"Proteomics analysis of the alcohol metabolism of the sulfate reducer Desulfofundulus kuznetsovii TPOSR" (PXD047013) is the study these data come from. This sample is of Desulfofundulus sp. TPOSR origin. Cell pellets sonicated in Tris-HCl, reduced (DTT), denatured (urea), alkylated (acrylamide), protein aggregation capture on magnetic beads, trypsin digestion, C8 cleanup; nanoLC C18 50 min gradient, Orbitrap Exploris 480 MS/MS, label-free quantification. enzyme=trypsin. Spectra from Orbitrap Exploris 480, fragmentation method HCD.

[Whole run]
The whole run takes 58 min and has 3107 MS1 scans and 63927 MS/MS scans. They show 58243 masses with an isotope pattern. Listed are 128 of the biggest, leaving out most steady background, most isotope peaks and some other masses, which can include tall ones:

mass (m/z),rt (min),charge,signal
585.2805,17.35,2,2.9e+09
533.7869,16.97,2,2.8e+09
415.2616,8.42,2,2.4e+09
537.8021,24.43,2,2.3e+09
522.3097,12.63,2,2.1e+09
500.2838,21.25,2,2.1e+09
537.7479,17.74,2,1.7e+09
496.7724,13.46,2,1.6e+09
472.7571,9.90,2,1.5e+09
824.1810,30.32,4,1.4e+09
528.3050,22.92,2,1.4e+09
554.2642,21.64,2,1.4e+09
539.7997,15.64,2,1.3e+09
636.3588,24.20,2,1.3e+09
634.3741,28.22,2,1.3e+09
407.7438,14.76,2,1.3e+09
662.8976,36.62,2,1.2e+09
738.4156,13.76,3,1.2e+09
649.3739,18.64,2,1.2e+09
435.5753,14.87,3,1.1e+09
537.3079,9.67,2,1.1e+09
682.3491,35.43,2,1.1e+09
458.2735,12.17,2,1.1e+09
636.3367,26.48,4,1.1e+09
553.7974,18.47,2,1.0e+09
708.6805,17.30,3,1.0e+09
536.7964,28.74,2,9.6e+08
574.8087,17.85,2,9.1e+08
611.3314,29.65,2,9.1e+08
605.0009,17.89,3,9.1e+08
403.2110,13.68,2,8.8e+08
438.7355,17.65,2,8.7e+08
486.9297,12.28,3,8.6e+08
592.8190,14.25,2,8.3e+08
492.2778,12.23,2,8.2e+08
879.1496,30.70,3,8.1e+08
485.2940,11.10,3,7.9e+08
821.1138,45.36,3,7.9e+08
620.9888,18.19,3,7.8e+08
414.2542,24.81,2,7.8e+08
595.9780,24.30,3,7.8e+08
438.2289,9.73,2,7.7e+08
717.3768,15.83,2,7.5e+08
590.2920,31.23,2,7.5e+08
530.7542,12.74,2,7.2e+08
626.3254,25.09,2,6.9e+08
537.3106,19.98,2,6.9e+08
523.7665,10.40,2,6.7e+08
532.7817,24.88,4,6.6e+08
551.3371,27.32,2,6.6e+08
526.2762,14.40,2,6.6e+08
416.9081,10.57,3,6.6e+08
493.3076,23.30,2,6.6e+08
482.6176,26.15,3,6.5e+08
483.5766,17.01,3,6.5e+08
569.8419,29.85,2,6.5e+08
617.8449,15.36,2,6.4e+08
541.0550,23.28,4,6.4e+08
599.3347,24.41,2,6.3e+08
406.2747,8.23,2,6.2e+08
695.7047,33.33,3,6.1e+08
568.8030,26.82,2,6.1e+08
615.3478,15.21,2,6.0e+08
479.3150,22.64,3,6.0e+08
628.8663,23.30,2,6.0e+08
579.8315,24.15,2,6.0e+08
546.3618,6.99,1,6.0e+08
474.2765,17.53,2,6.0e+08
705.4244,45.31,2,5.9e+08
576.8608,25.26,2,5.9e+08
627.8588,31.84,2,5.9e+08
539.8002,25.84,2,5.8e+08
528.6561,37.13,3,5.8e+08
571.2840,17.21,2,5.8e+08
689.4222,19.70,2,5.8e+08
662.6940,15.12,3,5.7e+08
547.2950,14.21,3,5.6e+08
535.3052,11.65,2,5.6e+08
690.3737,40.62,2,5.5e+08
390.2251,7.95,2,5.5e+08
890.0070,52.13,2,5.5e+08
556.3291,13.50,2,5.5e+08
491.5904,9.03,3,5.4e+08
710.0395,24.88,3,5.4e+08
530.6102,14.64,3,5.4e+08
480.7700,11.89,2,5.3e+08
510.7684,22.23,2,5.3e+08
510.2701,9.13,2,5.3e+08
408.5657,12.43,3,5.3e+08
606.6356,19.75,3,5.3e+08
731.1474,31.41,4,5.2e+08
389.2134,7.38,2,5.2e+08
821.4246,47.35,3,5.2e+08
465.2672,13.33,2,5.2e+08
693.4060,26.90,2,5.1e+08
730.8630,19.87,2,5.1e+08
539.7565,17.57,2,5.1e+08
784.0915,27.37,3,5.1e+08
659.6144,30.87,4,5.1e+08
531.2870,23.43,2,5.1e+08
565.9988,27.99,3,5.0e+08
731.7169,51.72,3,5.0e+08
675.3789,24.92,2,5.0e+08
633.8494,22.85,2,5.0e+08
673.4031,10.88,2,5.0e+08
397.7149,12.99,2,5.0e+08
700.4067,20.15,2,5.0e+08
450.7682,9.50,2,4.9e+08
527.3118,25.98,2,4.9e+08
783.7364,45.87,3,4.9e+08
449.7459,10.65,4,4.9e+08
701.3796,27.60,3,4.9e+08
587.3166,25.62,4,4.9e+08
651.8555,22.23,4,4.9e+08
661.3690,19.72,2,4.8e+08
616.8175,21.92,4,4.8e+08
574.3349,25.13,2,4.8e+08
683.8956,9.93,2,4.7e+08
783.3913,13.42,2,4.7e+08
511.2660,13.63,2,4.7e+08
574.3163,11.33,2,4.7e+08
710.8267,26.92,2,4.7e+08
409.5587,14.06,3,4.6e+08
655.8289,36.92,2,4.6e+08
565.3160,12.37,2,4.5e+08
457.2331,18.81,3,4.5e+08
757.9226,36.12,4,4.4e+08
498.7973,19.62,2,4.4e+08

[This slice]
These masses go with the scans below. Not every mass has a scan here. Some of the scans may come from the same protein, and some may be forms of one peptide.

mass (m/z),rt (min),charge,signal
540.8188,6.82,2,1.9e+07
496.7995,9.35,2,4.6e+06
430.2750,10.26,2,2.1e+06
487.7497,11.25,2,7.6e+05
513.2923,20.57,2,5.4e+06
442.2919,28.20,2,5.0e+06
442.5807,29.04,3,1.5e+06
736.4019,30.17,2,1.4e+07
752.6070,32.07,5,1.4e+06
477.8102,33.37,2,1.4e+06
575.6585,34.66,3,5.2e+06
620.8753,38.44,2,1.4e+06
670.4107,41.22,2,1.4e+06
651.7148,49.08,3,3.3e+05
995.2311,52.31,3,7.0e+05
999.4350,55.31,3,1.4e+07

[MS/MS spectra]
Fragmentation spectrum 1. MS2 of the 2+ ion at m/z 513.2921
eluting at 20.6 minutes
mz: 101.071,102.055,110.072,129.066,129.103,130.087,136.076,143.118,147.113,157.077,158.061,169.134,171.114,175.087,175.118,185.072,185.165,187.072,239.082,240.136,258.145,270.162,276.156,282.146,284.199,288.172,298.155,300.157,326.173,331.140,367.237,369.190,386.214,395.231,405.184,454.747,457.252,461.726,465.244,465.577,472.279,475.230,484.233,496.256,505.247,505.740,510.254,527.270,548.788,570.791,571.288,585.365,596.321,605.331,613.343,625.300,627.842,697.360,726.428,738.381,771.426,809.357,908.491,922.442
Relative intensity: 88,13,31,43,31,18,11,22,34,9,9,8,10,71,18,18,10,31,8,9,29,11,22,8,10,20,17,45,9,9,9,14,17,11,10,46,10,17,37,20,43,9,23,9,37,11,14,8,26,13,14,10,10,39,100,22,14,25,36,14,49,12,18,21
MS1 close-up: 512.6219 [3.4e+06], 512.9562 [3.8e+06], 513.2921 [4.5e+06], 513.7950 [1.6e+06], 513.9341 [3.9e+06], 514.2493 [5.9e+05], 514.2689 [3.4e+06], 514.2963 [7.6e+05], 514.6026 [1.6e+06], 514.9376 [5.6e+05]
Putative IDs:
- EGLLVGAPNR [0.99]
Labelled peaks: 102.055 a1, 175.118 y1, 187.072 b2, 282.146 b3-H2O, 284.199 int GLL, 300.157 b3, 369.190 y3-NH3, 386.214 y3, 395.231 b4-H2O, 457.252 y4, 596.321 y6-NH3, 613.343 y6, 726.428 y7

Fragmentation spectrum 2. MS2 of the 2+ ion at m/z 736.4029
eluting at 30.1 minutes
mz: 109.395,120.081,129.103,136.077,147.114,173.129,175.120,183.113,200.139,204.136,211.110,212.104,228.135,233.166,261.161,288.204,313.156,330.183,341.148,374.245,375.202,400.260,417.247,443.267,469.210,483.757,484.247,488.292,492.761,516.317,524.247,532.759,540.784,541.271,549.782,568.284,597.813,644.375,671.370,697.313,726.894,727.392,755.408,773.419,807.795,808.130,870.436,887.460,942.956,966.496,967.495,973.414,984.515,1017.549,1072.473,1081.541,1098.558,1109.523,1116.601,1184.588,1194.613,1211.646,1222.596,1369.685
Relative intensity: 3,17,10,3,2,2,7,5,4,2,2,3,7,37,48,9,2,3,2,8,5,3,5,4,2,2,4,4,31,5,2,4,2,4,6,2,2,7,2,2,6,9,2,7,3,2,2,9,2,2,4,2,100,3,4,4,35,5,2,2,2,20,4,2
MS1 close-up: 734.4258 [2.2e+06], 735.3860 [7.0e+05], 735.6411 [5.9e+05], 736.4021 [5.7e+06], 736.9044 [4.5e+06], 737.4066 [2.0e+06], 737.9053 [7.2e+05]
Putative IDs:
- LFLNPNEQVEIR [0.99]
Labelled peaks: 120.081 imm F, 175.120 y1, 200.139 int LN-CO, 212.104 int NP, 228.135 int LN, 233.166 a2, 261.161 b2, 288.204 y2, 341.148 int PNE, 374.245 b3, 375.202 int FLN, 417.247 y3, 483.757 y8-H2O²⁺, 484.247 y8-NH3²⁺, 488.292 b4, 492.761 y8²⁺, 516.317 y4, 541.271 y9-NH3²⁺, 549.782 y9²⁺, 597.813 y10-NH3²⁺, 644.375 y5, 727.392 precursor-H2O²⁺, 755.408 y6-H2O, 773.419 y6, 870.436 y7-NH3, 887.460 y7, 966.496 y8-H2O, 967.495 y8-NH3, 984.515 y8, 1081.541 y9-NH3, 1098.558 y9, 1184.588 b10, 1194.613 y10-NH3, 1211.646 y10

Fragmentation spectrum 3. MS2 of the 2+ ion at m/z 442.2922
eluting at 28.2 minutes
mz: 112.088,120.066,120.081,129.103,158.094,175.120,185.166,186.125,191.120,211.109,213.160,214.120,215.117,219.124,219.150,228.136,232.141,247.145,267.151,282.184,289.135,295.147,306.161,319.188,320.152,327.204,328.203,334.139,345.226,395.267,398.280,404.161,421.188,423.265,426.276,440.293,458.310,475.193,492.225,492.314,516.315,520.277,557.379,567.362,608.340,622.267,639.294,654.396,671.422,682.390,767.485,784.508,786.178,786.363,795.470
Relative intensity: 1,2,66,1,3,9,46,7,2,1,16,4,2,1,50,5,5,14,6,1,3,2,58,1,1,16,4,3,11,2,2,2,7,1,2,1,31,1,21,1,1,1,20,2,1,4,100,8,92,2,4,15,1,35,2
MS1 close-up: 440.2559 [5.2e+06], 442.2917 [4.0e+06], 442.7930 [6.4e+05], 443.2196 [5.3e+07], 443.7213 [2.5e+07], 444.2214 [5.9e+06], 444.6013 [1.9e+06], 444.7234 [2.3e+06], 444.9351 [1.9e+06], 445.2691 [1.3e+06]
Putative IDs:
- VLNVLLGR [0.99]
Labelled peaks: 112.088 imm R-NH3, 158.094 y1-NH3, 175.120 y1, 185.166 a2, 186.125 int NV-CO, 213.160 b2, 214.120 int NV, 215.117 y2-NH3, 228.136 int LN, 232.141 y2, 327.204 b3, 328.203 y3-NH3, 345.226 y3, 398.280 a4, 426.276 b4, 458.310 y4, 557.379 y5, 654.396 y6-NH3, 671.422 y6, 767.485 y7-NH3, 784.508 y7

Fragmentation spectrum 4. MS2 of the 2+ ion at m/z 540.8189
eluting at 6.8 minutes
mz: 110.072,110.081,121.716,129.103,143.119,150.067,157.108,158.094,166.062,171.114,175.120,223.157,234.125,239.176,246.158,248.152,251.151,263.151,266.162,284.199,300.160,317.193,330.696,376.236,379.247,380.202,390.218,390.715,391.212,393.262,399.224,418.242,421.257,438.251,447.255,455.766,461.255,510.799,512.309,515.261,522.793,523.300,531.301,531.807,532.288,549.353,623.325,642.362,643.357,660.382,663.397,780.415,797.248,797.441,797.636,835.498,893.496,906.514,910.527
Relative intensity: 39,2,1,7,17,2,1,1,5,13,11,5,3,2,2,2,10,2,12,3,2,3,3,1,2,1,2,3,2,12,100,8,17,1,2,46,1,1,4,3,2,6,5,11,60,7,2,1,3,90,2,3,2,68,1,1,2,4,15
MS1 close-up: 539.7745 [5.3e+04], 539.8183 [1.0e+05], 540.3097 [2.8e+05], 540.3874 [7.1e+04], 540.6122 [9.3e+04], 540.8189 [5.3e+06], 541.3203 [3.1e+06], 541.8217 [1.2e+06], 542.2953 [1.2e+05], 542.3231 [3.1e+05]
Putative IDs:
- GIIHKNTAAR [0.99]
Labelled peaks: 110.072 imm H, 143.119 a2, 157.108 y1-H2O, 158.094 y1-NH3, 171.114 b2, 175.120 y1, 223.157 int IH-CO, 246.158 y2, 251.151 int IH, 266.162 int HK, 284.199 b3, 317.193 y3, 330.696 y6²⁺, 379.247 int IHK, 390.218 y7-H2O²⁺, 390.715 y7-NH3²⁺, 393.262 a4, 399.224 y7²⁺, 418.242 y4, 421.257 b4, 447.255 y8-NH3²⁺, 455.766 y8²⁺, 512.309 y9²⁺, 515.261 y5-NH3, 532.288 y5, 549.353 b5, 643.357 y6-NH3, 660.382 y6, 663.397 b6, 780.415 y7-NH3, 797.441 y7, 893.496 y8-NH3, 906.514 b9, 910.527 y8

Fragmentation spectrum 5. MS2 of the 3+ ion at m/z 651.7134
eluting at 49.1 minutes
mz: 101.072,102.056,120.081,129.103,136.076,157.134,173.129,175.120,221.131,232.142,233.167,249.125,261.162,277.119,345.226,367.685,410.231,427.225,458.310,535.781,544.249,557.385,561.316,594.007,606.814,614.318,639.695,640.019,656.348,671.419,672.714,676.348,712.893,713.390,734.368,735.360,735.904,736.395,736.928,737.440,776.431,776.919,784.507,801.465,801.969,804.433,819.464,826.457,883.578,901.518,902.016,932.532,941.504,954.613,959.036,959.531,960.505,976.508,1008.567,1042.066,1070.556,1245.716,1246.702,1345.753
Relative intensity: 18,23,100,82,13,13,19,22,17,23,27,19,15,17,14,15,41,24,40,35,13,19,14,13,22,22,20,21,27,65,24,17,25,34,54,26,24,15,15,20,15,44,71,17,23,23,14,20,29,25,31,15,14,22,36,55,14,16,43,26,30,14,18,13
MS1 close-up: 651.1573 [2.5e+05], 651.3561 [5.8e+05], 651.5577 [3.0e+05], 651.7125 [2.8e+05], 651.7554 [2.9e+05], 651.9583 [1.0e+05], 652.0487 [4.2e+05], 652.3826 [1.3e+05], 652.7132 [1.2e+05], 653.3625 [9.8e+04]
Relative to scan 3, the neutral mass is about 1069.55 Da heavier. The peaks in common include that scan's y1, y2, y3, y4, y5, y6 and y7.
Putative IDs:
- TPSSQIVGTQAVLNVLLGR [0.99]
Labelled peaks: 101.072 imm Q, 175.120 y1, 232.142 y2, 345.226 y3, 458.310 y4, 557.385 y5, 614.318 b6, 671.419 y6, 713.390 b7, 784.507 y7, 883.578 y8, 954.613 y9, 1070.556 b11

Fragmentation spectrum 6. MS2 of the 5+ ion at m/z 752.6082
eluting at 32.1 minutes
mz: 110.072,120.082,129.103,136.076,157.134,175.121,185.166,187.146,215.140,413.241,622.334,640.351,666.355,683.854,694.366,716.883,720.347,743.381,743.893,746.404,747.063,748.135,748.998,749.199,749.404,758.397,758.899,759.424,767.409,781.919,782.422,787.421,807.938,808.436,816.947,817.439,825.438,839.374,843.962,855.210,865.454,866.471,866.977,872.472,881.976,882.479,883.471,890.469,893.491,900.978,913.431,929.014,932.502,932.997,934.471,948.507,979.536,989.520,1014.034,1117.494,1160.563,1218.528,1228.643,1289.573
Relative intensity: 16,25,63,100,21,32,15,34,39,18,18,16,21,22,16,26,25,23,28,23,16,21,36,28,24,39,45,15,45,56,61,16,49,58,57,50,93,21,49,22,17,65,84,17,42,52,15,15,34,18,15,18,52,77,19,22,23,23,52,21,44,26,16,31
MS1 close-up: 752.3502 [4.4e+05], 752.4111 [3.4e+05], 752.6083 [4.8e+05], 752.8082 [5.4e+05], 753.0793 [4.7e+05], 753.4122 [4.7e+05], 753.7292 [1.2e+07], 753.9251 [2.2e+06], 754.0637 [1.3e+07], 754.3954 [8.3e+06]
Putative IDs:
- AIEVVKQEGAHAQATVVYTISPVHDLEYYVKTAK via the M+1 peak [0.90]
Labelled peaks: 110.072 imm H, 129.103 y1-H2O, 136.076 imm Y, 157.134 a2, 187.146 int TI-CO, 215.140 int TI, 413.241 b4, 683.854 y11²⁺, 716.883 b14²⁺, 748.998 precursor-NH3⁵⁺, 749.199 precursor-NH3⁵⁺ M+1, 749.404 precursor-NH3⁵⁺ M+2, 758.397 b15-H2O²⁺, 758.899 b15-NH3²⁺, 767.409 b15²⁺, 781.919 y13²⁺, 782.422 y13²⁺ M+1, 807.938 b16-H2O²⁺, 808.436 b16-NH3²⁺, 816.947 b16²⁺, 825.438 y14²⁺, 866.471 b17²⁺, 866.977 b17²⁺ M+1, 881.976 y15²⁺, 882.479 y15²⁺ M+1, 932.502 y16²⁺, 932.997 y16²⁺ M+1, 989.520 b19-H2O²⁺, 1014.034 y17²⁺

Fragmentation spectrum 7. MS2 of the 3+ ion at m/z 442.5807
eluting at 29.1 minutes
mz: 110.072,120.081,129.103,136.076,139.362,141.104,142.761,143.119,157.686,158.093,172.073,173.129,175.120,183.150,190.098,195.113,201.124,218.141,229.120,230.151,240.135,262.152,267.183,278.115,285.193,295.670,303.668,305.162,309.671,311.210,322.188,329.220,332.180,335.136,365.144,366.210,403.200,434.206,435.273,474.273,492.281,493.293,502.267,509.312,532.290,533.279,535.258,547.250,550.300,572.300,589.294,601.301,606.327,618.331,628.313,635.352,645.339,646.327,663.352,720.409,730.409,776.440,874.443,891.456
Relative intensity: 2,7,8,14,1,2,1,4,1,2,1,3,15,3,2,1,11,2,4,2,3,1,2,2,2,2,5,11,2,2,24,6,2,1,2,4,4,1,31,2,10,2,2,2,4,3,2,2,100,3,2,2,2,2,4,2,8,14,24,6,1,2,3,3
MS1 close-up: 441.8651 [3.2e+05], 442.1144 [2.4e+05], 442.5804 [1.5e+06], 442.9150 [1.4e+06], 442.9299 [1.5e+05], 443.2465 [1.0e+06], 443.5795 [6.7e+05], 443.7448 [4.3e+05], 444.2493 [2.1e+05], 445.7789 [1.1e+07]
Putative IDs:
- KTVYNGLDIFR [0.99]
Labelled peaks: 120.081 imm F, 136.076 imm Y, 158.093 y1-NH3, 172.073 int NG, 173.129 int TV-CO, 175.120 y1, 201.124 int TV, 218.141 y3²⁺, 229.120 int LD, 230.151 b2, 278.115 int YN, 303.668 b5²⁺, 305.162 y2-NH3, 311.210 b3-H2O, 322.188 y2, 329.220 b3, 332.180 b6²⁺, 335.136 int YNG, 434.206 int VYNG, 435.273 y3, 474.273 b4-H2O, 492.281 b4, 532.290 y4-H2O, 533.279 y4-NH3, 550.300 y4, 589.294 b5-NH3, 606.327 b5, 635.352 a6, 645.339 b6-H2O, 646.327 b6-NH3, 663.352 b6, 720.409 y6, 776.440 b7, 874.443 b8-NH3, 891.456 b8

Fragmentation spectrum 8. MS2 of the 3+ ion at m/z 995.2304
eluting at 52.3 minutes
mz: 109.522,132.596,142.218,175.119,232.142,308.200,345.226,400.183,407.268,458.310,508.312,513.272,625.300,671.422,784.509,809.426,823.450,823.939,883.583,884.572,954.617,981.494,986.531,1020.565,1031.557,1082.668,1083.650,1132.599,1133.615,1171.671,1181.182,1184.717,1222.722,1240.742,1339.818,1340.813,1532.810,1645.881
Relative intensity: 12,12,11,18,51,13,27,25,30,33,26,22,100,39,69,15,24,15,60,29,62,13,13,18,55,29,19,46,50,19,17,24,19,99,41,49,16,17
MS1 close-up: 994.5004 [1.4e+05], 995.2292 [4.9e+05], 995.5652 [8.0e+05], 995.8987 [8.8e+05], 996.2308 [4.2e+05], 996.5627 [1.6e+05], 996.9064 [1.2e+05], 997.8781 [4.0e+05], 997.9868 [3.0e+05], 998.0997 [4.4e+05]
Relative to scan 5, this peptide measures about 1030.55 Da heavier. Shared peaks include scan 5's y1, y2, y3, y4, y6, y7, y8 and y9.
Putative IDs:
- KEFGYPPLVTPSSQIVGTQAVLNVLLGR [0.99]
Labelled peaks: 175.119 y1, 232.142 y2, 308.200 int PPL, 345.226 y3, 400.183 int PSSQ, 407.268 int PPLV, 458.310 y4, 508.312 int PPLVT, 513.272 int PSSQI, 625.300 b5, 671.422 y6, 784.509 y7, 883.583 y8, 954.617 y9, 1031.557 b9, 1082.668 y10, 1132.599 b10, 1171.671 y23-NH3²⁺, 1222.722 y12-H2O, 1240.742 y12, 1339.818 y13, 1340.813 y13 M+1

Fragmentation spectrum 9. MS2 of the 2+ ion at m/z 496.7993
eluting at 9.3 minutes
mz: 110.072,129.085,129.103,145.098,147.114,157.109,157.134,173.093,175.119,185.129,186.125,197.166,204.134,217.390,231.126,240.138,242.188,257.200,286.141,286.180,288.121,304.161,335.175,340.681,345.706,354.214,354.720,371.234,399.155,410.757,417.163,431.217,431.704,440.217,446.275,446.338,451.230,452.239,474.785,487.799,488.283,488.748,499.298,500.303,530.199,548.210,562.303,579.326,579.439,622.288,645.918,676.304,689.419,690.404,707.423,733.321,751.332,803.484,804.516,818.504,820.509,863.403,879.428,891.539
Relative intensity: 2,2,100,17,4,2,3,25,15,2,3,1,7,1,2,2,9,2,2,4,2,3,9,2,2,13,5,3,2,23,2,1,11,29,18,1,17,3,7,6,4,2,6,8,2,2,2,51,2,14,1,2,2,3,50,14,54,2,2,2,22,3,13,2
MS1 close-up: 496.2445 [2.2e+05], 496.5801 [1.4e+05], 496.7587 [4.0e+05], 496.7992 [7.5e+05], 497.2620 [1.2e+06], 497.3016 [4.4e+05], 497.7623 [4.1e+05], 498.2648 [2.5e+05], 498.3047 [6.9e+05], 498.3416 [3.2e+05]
Putative IDs:
- TAIKKFER [0.99]
Labelled peaks: 145.098 a2, 157.109 y1-H2O, 157.134 int AI-CO, 173.093 b2, 175.119 y1, 185.129 int AI, 242.188 int IK, 257.200 int KK, 286.180 b3, 304.161 y2, 354.214 y5²⁺, 410.757 y6²⁺, 446.275 y7²⁺, 451.230 y3, 487.799 precursor-H2O²⁺, 488.283 precursor-NH3²⁺, 562.303 y4-NH3, 579.326 y4, 707.423 y5, 803.484 y6-NH3, 820.509 y6, 891.539 y7

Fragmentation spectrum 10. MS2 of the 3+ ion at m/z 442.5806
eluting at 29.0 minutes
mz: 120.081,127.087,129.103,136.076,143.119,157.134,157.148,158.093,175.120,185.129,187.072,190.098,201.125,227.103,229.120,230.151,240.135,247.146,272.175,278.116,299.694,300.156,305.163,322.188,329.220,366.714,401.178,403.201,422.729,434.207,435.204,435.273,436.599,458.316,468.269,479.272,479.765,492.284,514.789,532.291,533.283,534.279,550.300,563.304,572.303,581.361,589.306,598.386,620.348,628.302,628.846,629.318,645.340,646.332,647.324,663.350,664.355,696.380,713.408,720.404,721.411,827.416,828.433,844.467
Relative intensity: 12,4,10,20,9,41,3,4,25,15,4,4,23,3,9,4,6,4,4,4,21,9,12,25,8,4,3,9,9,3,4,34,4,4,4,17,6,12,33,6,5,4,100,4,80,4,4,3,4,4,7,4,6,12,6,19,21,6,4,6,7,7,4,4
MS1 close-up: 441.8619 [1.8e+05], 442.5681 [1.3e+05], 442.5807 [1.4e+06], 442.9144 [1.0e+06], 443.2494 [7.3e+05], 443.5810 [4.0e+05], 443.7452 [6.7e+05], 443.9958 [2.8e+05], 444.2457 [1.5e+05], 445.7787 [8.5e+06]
The same precursor as scan 7 and at about the same time. Shared peaks include that scan's b3, b4, b6, y1, y2, y3, y4 and y6.
Putative IDs:
- KTVYNGLDIFR [0.99]
Labelled peaks: 120.081 imm F, 136.076 imm Y, 158.093 y1-NH3, 175.120 y1, 201.125 int TV, 229.120 int LD, 230.151 b2, 278.116 int YN, 305.163 y2-NH3, 322.188 y2, 329.220 b3, 434.207 int VYNG, 435.273 y3, 492.284 b4, 532.291 y4-H2O, 550.300 y4, 589.306 b5-NH3, 645.340 b6-H2O, 663.350 b6, 720.404 y6

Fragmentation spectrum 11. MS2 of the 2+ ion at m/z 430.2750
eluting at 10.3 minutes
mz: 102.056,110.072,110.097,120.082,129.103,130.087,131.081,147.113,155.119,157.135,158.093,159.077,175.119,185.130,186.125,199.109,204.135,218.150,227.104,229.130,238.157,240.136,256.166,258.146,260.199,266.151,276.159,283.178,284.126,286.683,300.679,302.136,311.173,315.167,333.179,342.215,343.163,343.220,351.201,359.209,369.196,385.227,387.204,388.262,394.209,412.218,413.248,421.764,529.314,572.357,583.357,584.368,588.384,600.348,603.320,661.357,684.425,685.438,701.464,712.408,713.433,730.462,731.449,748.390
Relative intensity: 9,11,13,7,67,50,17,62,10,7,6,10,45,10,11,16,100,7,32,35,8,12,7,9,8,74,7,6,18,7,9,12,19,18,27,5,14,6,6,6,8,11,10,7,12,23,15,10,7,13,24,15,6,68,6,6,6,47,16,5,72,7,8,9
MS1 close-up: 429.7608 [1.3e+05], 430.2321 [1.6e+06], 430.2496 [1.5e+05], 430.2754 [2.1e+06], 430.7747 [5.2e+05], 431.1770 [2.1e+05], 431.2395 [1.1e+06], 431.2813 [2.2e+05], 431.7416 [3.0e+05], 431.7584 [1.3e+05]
Putative IDs:
- SALRTAIK [0.95]
Labelled peaks: 129.103 y1-H2O, 130.087 y1-NH3, 131.081 a2, 147.113 y1, 159.077 b2, 260.199 y2, 300.679 b6²⁺, 421.764 precursor-NH3²⁺, 529.314 b5, 572.357 a6, 588.384 y5, 600.348 b6, 685.438 a7, 701.464 y6, 713.433 b7

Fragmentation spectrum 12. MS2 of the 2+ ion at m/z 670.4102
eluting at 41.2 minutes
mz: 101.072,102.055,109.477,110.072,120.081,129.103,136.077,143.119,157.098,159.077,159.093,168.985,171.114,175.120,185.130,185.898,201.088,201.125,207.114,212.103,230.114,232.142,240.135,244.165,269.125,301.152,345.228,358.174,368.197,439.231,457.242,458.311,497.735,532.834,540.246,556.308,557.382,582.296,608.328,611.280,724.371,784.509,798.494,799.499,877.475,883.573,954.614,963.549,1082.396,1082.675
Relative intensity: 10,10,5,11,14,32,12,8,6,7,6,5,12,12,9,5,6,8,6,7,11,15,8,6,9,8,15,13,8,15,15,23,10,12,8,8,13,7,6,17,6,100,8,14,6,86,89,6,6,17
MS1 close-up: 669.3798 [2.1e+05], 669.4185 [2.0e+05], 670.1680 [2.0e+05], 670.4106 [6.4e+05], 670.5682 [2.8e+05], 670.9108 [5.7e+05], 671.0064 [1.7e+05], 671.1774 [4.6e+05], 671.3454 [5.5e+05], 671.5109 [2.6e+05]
Against scan 3, the neutral mass is about 456.24 Da heavier. The peaks in common include scan 3's y1, y2, y3, y4, y5 and y7.
Putative IDs:
- VGTQAVLNVLLGR [0.99]
Labelled peaks: 101.072 imm Q, 129.103 a2, 143.119 int AV-CO, 157.098 b2, 159.077 int GT, 171.114 int AV, 175.120 y1, 212.103 int TQ-H2O, 230.114 int TQ, 232.142 y2, 240.135 b3-H2O, 301.152 int TQA, 345.228 y3, 358.174 int GTQA, 368.197 b4-H2O, 439.231 b5-H2O, 457.242 b5, 458.311 y4, 556.308 b6, 557.382 y5, 784.509 y7, 883.573 y8, 954.614 y9, 1082.675 y10

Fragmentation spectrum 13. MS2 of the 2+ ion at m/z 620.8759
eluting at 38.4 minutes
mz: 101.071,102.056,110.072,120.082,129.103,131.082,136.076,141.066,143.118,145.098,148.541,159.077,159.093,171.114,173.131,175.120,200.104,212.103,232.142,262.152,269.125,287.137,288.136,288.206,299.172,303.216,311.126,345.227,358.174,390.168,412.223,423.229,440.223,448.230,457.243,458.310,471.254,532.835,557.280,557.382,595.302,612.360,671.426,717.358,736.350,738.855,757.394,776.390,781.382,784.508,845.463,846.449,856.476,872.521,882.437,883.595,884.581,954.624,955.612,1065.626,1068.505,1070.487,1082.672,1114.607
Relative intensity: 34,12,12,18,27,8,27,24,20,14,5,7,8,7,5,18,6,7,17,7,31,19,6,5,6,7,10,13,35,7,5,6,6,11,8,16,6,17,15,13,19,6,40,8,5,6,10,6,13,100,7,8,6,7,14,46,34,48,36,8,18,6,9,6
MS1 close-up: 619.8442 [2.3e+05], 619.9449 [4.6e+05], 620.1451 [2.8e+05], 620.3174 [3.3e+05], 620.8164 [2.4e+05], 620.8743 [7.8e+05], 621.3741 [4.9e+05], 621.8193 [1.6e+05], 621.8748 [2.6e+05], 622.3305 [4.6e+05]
Relative to scan 12, this peptide measures about 99.07 Da lighter. Recurring here: that scan's y1, y2, y3, y4, y5, y7 and y10. Moved by the same mass: that scan's b5 to 358.174 (b4 here), b6 to 457.243 (b5 here).
Putative IDs:
- GTQAVLNVLLGR [0.99]
Labelled peaks: 101.071 imm Q, 131.082 a2, 141.066 b2-H2O, 143.118 int AV-CO, 159.077 b2, 171.114 int AV, 175.120 y1, 200.104 int QA, 232.142 y2, 269.125 b3-H2O, 287.137 b3, 299.172 int QAV, 345.227 y3, 358.174 b4, 457.243 b5, 458.310 y4, 557.382 y5, 612.360 precursor-NH3²⁺, 671.426 y6, 784.508 y7, 1082.672 y10

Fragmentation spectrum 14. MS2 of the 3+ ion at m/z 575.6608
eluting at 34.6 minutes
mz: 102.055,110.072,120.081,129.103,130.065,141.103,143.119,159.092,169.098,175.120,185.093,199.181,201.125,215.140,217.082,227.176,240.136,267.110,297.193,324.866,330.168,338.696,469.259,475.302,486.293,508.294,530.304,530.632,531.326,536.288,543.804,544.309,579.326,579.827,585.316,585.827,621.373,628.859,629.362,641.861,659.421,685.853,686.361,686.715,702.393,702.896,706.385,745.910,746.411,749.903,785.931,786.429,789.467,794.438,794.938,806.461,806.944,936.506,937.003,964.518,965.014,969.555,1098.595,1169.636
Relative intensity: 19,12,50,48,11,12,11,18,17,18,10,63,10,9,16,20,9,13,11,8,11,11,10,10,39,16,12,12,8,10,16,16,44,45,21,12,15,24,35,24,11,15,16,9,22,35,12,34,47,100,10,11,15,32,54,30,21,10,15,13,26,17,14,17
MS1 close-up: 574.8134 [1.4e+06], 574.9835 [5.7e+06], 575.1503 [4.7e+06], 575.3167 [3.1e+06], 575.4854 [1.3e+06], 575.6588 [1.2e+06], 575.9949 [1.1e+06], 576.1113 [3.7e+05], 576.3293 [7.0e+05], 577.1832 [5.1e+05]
Putative IDs:
- LLSEIAEYFKEVRK [0.99]
Labelled peaks: 102.055 imm E, 120.081 imm F, 129.103 y1-H2O, 199.181 a2, 227.176 b2, 330.168 int LSE, 531.326 y4, 585.316 y9²⁺, 641.861 y10²⁺, 659.421 y5, 706.385 y11²⁺, 749.903 y12²⁺, 789.467 y6-NH3, 969.555 y7, 1098.595 y8, 1169.636 y9

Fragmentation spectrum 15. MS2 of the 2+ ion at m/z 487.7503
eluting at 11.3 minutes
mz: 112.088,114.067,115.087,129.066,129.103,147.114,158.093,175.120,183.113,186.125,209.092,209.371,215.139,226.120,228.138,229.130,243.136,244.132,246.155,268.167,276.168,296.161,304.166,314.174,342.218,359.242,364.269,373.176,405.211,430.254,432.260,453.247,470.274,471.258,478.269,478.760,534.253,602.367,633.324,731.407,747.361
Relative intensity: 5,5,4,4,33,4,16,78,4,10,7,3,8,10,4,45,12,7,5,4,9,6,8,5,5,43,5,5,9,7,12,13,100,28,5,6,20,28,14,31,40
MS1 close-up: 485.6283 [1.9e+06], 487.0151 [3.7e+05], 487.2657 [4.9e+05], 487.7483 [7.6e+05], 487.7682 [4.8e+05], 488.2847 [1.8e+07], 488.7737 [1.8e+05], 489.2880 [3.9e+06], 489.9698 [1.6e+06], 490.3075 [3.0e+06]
Putative IDs:
- AGVNVEETR [0.99]
Labelled peaks: 112.088 imm R-NH3, 129.066 b2, 158.093 y1-NH3, 175.120 y1, 228.138 b3, 276.168 y2, 405.211 y3, 534.253 y4, 633.324 y5, 747.361 y6

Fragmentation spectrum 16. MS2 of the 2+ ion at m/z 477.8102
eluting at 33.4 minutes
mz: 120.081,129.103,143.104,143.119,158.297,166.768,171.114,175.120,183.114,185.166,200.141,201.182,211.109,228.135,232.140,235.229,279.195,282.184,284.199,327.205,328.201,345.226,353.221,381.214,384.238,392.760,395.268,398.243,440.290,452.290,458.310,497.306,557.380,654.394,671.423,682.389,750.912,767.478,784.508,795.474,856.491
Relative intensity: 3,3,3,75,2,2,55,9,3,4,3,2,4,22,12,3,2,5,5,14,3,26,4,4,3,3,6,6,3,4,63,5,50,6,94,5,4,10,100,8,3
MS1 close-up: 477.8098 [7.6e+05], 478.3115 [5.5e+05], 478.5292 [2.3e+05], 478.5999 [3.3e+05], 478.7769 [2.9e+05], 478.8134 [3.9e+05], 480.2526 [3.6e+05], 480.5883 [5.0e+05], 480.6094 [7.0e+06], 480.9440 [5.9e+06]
Compared with scan 3, this peptide measures about 71.04 Da heavier. Recurring here: scan 3's y1, y2, y3, y4, y5, y6 and y7. Shifted by that mass: that scan's b2 to 284.199 (b3 here), b3 to 398.243 (b4 here), b4 to 497.306 (b5 here).
Putative IDs:
- AVLNVLLGR [0.99]
Labelled peaks: 143.119 a2, 171.114 b2, 175.120 y1, 200.141 int LN-CO, 228.135 int LN, 232.140 y2, 279.195 y5²⁺, 284.199 b3, 327.205 int VLN, 328.201 y3-NH3, 345.226 y3, 381.214 b4-NH3, 384.238 y7-NH3²⁺, 392.760 y7²⁺, 398.243 b4, 440.290 int LNVL, 458.310 y4, 497.306 b5, 557.380 y5, 654.394 y6-NH3, 671.423 y6, 767.478 y7-NH3, 784.508 y7

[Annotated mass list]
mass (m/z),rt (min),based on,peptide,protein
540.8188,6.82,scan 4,GIIHKNTAAR,rpsT
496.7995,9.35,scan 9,TAIKKFER,rpsT
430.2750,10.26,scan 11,SALRTAIK,rpsT
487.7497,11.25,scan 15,AGVNVEETR,rpsT
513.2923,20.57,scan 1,EGLLVGAPNR,FCD domain-containing protein (A0A6N7IL96)
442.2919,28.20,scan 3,VLNVLLGR,"Oxaloacetate decarboxylase, alpha subunit (A0A1M6BJ42)"
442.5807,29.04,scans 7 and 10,KTVYNGLDIFR,"Oxaloacetate decarboxylase, alpha subunit (A0A1M6BJ42)"
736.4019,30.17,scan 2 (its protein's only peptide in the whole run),LFLNPNEQVEIR,"Putative regulatory protein, FmdB family (A0A1M6D9T6) (rests on one peptide)"
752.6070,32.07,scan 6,AIEVVKQEGAHAQATVVYTISPVHDLEYYVKTAK via the M+1 peak,"Oxaloacetate decarboxylase, alpha subunit (A0A1M6BJ42)"
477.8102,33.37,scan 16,AVLNVLLGR,"Oxaloacetate decarboxylase, alpha subunit (A0A1M6BJ42)"
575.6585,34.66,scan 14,LLSEIAEYFKEVRK,"Oxaloacetate decarboxylase, alpha subunit (A0A1M6BJ42)"
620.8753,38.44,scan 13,GTQAVLNVLLGR,"Oxaloacetate decarboxylase, alpha subunit (A0A1M6BJ42)"
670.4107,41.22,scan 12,VGTQAVLNVLLGR,"Oxaloacetate decarboxylase, alpha subunit (A0A1M6BJ42)"
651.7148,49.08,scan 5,TPSSQIVGTQAVLNVLLGR,"Oxaloacetate decarboxylase, alpha subunit (A0A1M6BJ42)"
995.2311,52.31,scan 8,KEFGYPPLVTPSSQIVGTQAVLNVLLGR,"Oxaloacetate decarboxylase, alpha subunit (A0A1M6BJ42)"
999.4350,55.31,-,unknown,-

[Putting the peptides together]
- Scans 3, 5, 6, 7, 8, 10, 12, 13, 14 and 16: 9 peptides of Oxaloacetate decarboxylase, alpha subunit (SAMN02745219_00413, A0A1M6BJ42, Desulfofundulus thermosubterraneus). These scans cover residues 106-116, 130-163, 264-277 and 331-358 of its 463 residues.
- Scans 4, 9, 11 and 15: 4 peptides of Small ribosomal subunit protein bS20 (rpsT, A0A1M6AC17, Desulfofundulus thermosubterraneus). These scans cover residues 26-37, 41-49 and 66-75 of its 89 residues.